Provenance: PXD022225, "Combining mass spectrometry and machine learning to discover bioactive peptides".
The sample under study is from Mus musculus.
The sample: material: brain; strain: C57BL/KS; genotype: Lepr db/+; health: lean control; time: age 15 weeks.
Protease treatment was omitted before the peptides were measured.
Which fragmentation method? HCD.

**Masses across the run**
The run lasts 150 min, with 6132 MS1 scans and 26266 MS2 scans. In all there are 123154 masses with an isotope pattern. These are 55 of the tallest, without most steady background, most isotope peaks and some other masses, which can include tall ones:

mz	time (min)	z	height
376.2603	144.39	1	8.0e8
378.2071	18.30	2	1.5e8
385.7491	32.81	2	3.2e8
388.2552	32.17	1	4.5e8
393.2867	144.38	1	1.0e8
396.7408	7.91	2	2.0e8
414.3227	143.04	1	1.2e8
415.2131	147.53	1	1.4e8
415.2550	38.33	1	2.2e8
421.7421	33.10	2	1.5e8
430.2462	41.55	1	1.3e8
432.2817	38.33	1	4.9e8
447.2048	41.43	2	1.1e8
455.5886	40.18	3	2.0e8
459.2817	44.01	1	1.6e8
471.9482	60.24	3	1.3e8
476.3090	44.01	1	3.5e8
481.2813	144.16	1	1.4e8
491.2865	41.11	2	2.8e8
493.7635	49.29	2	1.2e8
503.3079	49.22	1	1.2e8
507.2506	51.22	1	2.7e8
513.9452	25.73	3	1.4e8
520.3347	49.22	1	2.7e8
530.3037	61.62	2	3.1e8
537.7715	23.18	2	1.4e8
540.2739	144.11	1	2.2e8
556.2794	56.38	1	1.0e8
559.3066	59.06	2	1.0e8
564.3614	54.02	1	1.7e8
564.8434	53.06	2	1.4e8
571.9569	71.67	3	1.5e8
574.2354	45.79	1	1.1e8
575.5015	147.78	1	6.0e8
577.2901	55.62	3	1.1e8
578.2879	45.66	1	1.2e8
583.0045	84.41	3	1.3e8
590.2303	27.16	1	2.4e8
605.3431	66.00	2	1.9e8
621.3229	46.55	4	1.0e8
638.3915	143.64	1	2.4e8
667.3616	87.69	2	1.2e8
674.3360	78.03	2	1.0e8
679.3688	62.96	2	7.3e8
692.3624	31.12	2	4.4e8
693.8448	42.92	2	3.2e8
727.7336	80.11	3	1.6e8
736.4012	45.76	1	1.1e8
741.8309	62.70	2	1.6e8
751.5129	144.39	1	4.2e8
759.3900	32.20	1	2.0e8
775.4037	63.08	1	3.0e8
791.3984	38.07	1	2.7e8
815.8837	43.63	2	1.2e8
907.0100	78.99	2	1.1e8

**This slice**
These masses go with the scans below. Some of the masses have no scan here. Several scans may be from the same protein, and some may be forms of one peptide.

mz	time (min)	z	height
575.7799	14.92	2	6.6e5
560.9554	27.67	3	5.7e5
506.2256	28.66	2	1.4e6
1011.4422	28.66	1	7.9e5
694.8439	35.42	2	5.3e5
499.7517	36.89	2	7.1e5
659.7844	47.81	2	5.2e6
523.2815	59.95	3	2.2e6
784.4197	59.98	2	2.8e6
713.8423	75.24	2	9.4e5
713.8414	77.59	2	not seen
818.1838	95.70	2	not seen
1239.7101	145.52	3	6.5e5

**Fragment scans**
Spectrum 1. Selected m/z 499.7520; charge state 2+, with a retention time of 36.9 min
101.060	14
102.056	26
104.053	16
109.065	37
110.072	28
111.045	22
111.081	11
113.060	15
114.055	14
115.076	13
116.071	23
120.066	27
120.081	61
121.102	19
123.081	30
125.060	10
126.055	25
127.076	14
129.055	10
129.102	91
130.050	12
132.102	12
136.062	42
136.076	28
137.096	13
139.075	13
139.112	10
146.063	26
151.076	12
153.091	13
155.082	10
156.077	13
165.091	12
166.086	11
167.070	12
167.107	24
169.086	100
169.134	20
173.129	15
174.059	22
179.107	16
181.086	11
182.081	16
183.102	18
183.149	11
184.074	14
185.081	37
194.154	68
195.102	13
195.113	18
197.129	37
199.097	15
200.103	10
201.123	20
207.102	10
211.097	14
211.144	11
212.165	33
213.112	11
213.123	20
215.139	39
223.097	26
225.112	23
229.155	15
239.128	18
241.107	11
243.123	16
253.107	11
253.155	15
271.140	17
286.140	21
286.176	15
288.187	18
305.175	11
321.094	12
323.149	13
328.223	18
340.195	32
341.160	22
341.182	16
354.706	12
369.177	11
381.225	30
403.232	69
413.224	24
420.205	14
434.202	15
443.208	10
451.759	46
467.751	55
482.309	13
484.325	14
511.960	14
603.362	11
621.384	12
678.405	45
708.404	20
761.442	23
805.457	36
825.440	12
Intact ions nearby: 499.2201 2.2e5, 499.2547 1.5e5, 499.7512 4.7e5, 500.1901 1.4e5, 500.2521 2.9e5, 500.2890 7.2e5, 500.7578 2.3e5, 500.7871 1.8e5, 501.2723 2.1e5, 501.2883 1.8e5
Marked peaks: 132.102 = y1+, 328.223 = y3+, 484.325 = y4+, 621.384 = y5+, 678.405 = y6+, 825.440 = y7+, 413.224 = y7++, 174.059 = b1+, 321.094 = b2+, 434.202 = b7++, 761.442 = y7-CH4SO+, 381.225 = y7-CH4SO++, 146.063 = a1+, 467.751 = parent-CH4SO++, 104.053 = imm(M), 110.072 = imm(H)
Best match: [Acetyl]-MM[Oxidation]GHRPVL
Posterior probability: 0.90

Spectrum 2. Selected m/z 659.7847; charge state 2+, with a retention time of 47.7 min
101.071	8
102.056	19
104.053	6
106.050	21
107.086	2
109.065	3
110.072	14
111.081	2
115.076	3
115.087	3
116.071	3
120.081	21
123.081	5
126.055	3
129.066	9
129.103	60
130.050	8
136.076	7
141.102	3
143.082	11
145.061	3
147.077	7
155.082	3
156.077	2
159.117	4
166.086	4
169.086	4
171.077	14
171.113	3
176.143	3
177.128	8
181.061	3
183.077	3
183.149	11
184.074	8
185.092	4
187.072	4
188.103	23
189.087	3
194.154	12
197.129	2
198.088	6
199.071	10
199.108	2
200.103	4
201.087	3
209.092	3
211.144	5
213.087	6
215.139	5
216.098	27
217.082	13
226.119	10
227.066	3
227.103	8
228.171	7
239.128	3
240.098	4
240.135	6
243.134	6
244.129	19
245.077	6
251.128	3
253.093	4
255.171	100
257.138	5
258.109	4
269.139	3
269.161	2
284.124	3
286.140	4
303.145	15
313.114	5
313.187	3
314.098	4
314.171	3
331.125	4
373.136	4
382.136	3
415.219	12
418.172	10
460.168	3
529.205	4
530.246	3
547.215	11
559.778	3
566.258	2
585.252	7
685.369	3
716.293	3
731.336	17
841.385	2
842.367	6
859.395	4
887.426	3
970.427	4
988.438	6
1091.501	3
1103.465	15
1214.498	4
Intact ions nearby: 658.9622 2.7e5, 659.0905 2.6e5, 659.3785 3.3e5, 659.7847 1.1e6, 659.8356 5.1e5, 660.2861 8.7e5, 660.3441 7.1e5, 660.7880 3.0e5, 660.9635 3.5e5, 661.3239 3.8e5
Marked peaks: 166.086 = y1+, 303.145 = y2+, 418.172 = y3+, 547.215 = y4+, 731.336 = y6+, 859.395 = y7+, 988.438 = y8+, 1103.465 = y9+, 216.098 = b2+, 331.125 = b3+, 460.168 = b4+, 529.205 = y4-H2O+, 841.385 = y7-H2O+, 842.367 = y7-NH3+, 970.427 = y8-H2O+, 198.088 = b2-H2O+, 199.071 = b2-NH3+, 313.114 = b3-H2O+, 314.098 = b3-NH3+, 188.103 = a2+, 313.187 = internal QAL, 314.171 = internal ALE, 373.136 = internal DEQ, 382.136 = internal EDH, 101.071 = imm(Q), 102.056 = imm(E), 110.072 = imm(H), 120.081 = imm(F)
Best match: NTDEQALEDHF
Posterior probability: 0.99

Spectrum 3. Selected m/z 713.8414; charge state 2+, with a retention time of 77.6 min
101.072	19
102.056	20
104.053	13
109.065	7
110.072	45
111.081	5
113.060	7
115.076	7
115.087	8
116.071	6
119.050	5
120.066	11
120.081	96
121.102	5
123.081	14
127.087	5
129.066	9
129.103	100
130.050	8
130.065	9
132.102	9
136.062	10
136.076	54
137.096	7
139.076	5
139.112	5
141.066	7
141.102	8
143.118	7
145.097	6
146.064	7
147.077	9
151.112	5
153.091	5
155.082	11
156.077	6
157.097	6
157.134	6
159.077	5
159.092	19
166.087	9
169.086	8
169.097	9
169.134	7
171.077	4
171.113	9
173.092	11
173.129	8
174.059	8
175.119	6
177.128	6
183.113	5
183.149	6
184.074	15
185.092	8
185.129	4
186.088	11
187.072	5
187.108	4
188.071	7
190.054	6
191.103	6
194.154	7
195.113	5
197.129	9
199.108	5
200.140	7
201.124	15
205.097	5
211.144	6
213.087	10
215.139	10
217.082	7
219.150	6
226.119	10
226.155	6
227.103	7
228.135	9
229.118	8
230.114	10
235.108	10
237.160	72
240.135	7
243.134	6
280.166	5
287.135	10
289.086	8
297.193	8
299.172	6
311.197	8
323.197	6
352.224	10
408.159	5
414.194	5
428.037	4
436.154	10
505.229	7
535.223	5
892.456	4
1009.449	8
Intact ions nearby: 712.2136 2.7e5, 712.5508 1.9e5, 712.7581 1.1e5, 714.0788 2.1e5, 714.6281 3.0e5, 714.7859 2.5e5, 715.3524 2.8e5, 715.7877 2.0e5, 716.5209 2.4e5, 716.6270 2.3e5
Marked peaks: 120.066 = y1+, 191.103 = y2+, 892.456 = y9+, 174.059 = b1+, 289.086 = b2+, 436.154 = b3+, 535.223 = b4+, 1009.449 = b8+, 505.229 = b8++, 102.056 = y1-H2O+, 173.092 = y2-H2O+, 230.114 = y3-H2O+, 287.135 = y4-H2O+, 146.064 = a1+, 408.159 = a3+, 186.088 = internal GGA, 228.135 = internal LGG, 299.172 = internal ALGG, 101.072 = imm(Q), 104.053 = imm(M), 120.081 = imm(F)
Best match: [Acetyl]-MDFVM[Oxidation]KQALGGAT
Posterior probability: 0.99

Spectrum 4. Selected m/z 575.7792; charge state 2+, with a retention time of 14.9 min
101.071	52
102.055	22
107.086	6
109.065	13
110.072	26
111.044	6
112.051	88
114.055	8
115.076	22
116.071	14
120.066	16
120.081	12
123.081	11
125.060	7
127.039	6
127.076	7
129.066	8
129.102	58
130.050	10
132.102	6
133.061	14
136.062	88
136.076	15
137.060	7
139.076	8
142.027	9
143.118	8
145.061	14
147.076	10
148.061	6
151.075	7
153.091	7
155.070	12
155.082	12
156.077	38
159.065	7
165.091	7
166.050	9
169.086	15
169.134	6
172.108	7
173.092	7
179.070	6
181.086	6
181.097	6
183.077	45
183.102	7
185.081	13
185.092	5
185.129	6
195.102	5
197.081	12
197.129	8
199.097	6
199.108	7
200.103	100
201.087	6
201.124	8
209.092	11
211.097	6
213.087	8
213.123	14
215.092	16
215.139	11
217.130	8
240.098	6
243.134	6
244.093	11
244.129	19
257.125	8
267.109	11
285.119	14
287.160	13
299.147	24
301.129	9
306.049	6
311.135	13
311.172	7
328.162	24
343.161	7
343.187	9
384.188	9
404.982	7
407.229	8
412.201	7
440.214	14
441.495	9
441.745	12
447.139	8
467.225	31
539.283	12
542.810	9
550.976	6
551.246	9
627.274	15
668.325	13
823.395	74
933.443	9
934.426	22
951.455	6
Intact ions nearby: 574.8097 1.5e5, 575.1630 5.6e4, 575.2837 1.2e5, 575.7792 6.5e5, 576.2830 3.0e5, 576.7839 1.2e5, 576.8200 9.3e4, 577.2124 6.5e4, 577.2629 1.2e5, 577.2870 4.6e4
Marked peaks: 156.077 = y1+, 285.119 = y2+, 384.188 = y3+, 627.274 = y5+, 823.395 = y7+, 412.201 = y7++, 951.455 = y8+, 200.103 = b2+, 328.162 = b3+, 267.109 = y2-H2O+, 933.443 = y8-H2O+, 934.426 = y8-NH3+, 467.225 = y8-H2O++, 183.077 = b2-NH3+, 311.135 = b3-NH3+, 172.108 = a2+, 311.172 = internal PVN, 343.161 = internal VNE, 440.214 = internal PVNE, 539.283 = internal PVNEV, 668.325 = internal PVNEVE, 101.071 = imm(Q), 102.055 = imm(E), 110.072 = imm(H)
Best match: AQQPVNEVEH
Posterior probability: 0.99

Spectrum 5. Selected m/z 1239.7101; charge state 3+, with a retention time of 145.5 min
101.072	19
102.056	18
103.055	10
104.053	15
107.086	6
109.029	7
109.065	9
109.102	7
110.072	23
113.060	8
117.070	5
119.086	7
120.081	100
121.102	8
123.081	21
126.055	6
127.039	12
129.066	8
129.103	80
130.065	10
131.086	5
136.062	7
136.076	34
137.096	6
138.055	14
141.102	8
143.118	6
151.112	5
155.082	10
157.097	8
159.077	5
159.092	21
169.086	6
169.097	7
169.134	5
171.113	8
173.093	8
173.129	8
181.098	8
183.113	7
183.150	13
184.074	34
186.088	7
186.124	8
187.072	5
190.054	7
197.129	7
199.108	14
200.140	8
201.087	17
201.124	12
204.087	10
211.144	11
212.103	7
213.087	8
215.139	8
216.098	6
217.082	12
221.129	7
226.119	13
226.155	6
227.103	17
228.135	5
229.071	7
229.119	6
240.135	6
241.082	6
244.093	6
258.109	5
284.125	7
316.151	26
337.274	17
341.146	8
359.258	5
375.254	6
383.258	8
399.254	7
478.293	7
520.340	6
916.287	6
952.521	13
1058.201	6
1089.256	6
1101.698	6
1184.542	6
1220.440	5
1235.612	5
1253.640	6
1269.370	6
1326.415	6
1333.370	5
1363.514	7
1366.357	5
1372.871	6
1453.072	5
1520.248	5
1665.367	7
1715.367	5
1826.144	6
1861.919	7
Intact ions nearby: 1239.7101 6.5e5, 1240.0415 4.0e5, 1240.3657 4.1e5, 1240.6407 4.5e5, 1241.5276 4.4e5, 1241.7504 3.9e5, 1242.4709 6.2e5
Marked peaks: -
Best match: no reliable match

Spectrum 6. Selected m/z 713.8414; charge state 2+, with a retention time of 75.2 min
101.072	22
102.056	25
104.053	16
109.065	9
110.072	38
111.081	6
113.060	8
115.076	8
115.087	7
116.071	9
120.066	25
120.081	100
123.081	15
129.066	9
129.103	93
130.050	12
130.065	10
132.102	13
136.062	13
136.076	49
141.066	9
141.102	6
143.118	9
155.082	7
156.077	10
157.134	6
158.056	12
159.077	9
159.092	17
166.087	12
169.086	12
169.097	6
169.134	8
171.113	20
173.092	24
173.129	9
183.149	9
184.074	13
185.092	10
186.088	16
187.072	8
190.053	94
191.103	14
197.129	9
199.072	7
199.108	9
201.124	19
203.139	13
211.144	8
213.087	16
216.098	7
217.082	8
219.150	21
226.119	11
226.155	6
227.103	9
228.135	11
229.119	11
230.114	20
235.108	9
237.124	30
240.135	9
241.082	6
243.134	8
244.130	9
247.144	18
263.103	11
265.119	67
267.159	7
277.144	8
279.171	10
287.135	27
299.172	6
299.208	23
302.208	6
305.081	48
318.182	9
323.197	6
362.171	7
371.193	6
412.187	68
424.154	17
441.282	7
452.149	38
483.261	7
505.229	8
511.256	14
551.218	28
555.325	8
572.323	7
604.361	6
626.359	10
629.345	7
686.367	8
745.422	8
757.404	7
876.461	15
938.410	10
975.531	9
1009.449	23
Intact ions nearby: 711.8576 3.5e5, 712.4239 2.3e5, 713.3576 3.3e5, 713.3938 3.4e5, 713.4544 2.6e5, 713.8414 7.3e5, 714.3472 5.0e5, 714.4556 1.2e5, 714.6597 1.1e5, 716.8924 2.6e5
The same precursor as scan 3, but 2 min earlier. A modification may sit on another residue here, which would move the fragments between the two sites. Recurring here: that scan's b8+, b8++, y1+ and y2+.
Marked peaks: 120.066 = y1+, 191.103 = y2+, 745.422 = y8+, 876.461 = y9+, 975.531 = y10+, 190.053 = b1+, 305.081 = b2+, 452.149 = b3+, 551.218 = b4+, 938.410 = b7+, 1009.449 = b8+, 505.229 = b8++, 102.056 = y1-H2O+, 173.092 = y2-H2O+, 230.114 = y3-H2O+, 287.135 = y4-H2O+, 241.082 = b2-CH4SO+, 424.154 = a3+, 186.088 = internal GGA, 228.135 = internal LGG, 299.172 = internal ALGG, 362.171 = internal DFV, 441.282 = internal KQAL, 101.072 = imm(Q), 104.053 = imm(M), 120.081 = imm(F)
Best match: [Acetyl]-M[Oxidation]DFVMKQALGGAT
Posterior probability: 0.99

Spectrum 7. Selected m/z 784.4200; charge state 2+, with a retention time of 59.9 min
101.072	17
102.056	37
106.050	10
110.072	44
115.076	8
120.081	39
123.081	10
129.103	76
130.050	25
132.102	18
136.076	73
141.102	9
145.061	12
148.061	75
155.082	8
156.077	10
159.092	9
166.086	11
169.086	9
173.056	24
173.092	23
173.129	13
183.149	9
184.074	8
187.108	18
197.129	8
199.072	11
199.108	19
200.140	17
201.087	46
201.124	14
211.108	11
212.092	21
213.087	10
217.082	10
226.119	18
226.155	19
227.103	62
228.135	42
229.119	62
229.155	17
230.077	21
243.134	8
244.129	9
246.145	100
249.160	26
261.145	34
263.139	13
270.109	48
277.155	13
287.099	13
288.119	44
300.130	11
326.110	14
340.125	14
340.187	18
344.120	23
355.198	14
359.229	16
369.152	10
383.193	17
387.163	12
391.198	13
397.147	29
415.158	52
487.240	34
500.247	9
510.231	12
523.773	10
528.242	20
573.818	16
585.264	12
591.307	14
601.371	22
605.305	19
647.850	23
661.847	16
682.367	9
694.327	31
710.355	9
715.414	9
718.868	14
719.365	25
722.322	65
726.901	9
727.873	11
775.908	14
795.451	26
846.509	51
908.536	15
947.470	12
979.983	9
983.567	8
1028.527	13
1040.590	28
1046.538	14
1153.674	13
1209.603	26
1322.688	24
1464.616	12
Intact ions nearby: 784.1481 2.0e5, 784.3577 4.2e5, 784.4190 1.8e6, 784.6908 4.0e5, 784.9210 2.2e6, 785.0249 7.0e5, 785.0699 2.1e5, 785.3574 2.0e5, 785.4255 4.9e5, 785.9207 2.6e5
Marked peaks: 132.102 = y1+, 246.145 = y2+, 359.229 = y3+, 846.509 = y7+, 983.567 = y8+, 1040.590 = y9+, 1153.674 = y10+, 726.901 = y15++, 173.056 = b2+, 230.077 = b3+, 287.099 = b4+, 344.120 = b5+, 415.158 = b6+, 528.242 = b7+, 585.264 = b8+, 722.322 = b9+, 947.470 = b11+, 1046.538 = b12+, 523.773 = b12++, 1209.603 = b13+, 605.305 = b13++, 1322.688 = b14+, 661.847 = b14++, 718.868 = b15++, 228.135 = y2-H2O+, 229.119 = y2-NH3+, 326.110 = b5-H2O+, 397.147 = b6-H2O+, 510.231 = b7-H2O+, 1028.527 = b12-H2O+, 710.355 = b15-NH3++, 145.061 = a2+, 387.163 = a6+, 500.247 = a7+, 694.327 = a9+, 775.908 = parent-NH3++, 226.155 = internal PK, 249.160 = internal YI-CO, 263.139 = internal VY, 277.155 = internal YI, 391.198 = internal YIN, 601.371 = internal PKVYI, 715.414 = internal PKVYIN, 110.072 = imm(H), 136.076 = imm(Y)
Best match: DGGGGALGHPKVYINL
Posterior probability: 0.99

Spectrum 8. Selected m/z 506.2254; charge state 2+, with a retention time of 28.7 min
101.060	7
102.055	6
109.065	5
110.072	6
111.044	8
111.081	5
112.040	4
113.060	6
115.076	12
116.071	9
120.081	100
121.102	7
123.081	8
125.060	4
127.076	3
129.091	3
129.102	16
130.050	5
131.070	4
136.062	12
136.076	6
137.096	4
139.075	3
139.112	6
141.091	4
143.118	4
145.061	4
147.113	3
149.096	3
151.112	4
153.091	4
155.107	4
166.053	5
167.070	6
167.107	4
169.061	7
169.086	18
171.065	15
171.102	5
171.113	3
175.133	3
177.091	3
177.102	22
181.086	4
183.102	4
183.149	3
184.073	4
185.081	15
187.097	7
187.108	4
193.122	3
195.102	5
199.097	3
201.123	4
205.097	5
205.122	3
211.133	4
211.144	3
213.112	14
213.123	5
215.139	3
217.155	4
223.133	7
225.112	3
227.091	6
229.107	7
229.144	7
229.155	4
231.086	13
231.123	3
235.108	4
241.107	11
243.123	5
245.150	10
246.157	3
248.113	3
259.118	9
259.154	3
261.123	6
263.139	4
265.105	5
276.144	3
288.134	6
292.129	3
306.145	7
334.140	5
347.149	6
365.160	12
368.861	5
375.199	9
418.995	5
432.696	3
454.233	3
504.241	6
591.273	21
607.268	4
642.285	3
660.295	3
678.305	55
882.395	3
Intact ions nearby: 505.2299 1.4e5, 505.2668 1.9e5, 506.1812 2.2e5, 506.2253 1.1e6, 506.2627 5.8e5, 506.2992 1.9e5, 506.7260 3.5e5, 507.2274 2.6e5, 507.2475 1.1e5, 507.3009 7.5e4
Marked peaks: 246.157 = y2+, 375.199 = y3+, 504.241 = y4+, 591.273 = y5+, 678.305 = y6+, 882.395 = y8+, 130.050 = b1+, 334.140 = b3+, 660.295 = y6-H2O+, 432.696 = y8-H2O++, 169.061 = b2-H2O+, 102.055 = a1+, 306.145 = a3+, 292.129 = internal GFS, 120.081 = imm(F)
Best match: [Acetyl]-SGFSSEERA
Posterior probability: 0.99

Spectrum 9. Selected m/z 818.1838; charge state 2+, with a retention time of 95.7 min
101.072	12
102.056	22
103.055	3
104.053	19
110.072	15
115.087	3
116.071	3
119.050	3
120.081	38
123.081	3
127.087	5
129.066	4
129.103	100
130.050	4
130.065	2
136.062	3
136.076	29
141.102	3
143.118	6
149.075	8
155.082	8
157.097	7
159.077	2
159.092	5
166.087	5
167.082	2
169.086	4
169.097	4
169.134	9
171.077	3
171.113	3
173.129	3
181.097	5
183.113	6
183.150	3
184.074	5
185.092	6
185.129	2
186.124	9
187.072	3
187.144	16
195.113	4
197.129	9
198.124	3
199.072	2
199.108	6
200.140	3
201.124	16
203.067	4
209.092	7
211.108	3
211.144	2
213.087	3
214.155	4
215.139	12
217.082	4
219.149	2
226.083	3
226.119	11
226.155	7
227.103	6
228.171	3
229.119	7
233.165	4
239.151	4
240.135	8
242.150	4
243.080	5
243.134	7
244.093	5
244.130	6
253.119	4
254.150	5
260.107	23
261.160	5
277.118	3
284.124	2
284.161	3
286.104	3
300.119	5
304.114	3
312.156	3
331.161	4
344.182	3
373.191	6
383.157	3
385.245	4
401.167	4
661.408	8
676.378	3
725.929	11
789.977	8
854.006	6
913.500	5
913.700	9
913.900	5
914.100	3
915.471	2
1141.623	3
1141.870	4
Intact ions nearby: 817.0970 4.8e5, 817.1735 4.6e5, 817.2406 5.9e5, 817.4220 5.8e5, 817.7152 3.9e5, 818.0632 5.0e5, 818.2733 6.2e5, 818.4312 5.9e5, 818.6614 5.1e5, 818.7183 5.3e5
Marked peaks: -
Best match: unassigned

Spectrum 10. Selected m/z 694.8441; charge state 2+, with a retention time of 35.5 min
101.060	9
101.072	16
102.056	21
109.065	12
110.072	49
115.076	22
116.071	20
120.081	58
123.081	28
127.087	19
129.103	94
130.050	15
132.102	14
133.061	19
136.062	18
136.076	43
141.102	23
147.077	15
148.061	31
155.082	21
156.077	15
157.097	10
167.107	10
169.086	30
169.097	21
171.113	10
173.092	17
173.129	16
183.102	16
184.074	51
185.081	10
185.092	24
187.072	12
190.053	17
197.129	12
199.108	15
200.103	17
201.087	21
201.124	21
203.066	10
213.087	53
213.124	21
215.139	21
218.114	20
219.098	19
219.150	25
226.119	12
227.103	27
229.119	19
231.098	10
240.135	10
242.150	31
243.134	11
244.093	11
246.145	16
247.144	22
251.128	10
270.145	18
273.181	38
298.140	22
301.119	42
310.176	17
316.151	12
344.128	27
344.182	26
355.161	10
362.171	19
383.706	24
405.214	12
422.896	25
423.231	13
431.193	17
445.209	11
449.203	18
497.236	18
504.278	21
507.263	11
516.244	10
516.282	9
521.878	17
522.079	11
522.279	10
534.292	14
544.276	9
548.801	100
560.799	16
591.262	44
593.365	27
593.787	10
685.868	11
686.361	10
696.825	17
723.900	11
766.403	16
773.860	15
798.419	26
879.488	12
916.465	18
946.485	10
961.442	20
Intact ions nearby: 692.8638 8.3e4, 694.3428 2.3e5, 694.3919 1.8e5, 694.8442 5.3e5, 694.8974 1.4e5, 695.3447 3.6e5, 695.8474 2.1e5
Marked peaks: 148.061 = y1+, 219.098 = y2+, 591.262 = y6+, 946.485 = y9+, 213.087 = b2+, 344.128 = b3+, 798.419 = b7+, 130.050 = y1-H2O+, 201.087 = y2-H2O+, 185.092 = a2+, 102.056 = imm(E)
Best match: PDMVNKIPSSTAE
Posterior probability: 0.90

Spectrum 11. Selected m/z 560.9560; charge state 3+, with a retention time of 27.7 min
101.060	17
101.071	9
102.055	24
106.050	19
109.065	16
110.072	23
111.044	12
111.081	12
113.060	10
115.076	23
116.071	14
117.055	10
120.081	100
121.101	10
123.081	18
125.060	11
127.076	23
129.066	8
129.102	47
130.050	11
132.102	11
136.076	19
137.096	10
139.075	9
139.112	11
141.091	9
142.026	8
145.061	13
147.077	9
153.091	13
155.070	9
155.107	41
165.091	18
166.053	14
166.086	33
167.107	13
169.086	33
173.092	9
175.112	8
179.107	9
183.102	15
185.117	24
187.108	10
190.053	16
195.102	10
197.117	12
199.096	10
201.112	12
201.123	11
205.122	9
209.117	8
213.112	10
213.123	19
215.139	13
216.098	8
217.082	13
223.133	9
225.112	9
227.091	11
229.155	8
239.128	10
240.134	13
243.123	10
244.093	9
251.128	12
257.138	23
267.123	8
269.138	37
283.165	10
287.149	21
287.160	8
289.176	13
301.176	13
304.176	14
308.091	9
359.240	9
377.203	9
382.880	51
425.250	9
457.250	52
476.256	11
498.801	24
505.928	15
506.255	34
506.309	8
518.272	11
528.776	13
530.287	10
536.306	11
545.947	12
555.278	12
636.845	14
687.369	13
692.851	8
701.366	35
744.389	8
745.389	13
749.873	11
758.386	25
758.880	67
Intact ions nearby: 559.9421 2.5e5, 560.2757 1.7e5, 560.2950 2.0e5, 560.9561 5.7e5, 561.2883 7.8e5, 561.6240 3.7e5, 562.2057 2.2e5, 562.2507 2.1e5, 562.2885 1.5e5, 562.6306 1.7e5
Marked peaks: 166.086 = y1+, 304.176 = b2+, 518.272 = b4+, 530.287 = b8++, 636.845 = b10++, 701.366 = b11++, 758.386 = b12++, 287.149 = b2-NH3+, 251.128 = b4-NH3++, 457.250 = b7-NH3++, 692.851 = b11-NH3++, 749.873 = b12-NH3++, 555.278 = parent-NH3+++, 101.071 = imm(Q), 102.055 = imm(E), 120.081 = imm(F)
Best match: RFVDRQKEVNENF
Posterior probability: 0.99

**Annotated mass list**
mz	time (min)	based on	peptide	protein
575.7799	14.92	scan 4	AQQPVNEVEH	Ndufs6
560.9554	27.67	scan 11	RFVDRQKEVNENF	Ndufs6
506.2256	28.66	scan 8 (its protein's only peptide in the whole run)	[Acetyl]-SGFSSEERA	Ppa1 (rests on one peptide)
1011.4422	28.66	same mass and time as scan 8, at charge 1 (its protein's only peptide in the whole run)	[Acetyl]-SGFSSEERA	Ppa1 (rests on one peptide)
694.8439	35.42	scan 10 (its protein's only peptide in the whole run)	PDMVNKIPSSTAE	Gatc (rests on one peptide)
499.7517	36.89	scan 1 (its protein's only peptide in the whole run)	[Acetyl]-MM[Oxidation]GHRPVL	Cct3 (rests on one peptide)
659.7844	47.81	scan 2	NTDEQALEDHF	Rbm3
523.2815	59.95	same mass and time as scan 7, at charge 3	DGGGGALGHPKVYINL	Ndufs6
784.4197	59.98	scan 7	DGGGGALGHPKVYINL	Ndufs6
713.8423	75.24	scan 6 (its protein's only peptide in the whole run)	[Acetyl]-M[Oxidation]DFVMKQALGGAT	Cplx2 (rests on one peptide)
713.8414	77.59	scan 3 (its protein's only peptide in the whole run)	[Acetyl]-MDFVM[Oxidation]KQALGGAT	Cplx2 (rests on one peptide)
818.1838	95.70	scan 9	no label	-
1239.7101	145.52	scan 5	no label	-

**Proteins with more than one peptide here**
- Scans 4, 7 and 11: 3 peptides of NADH dehydrogenase [ubiquinone] iron-sulfur protein 6, mitochondrial (Ndufs6, P52503). These scans cover residues 47-59, 65-74 and 80-95 of its 116 residues.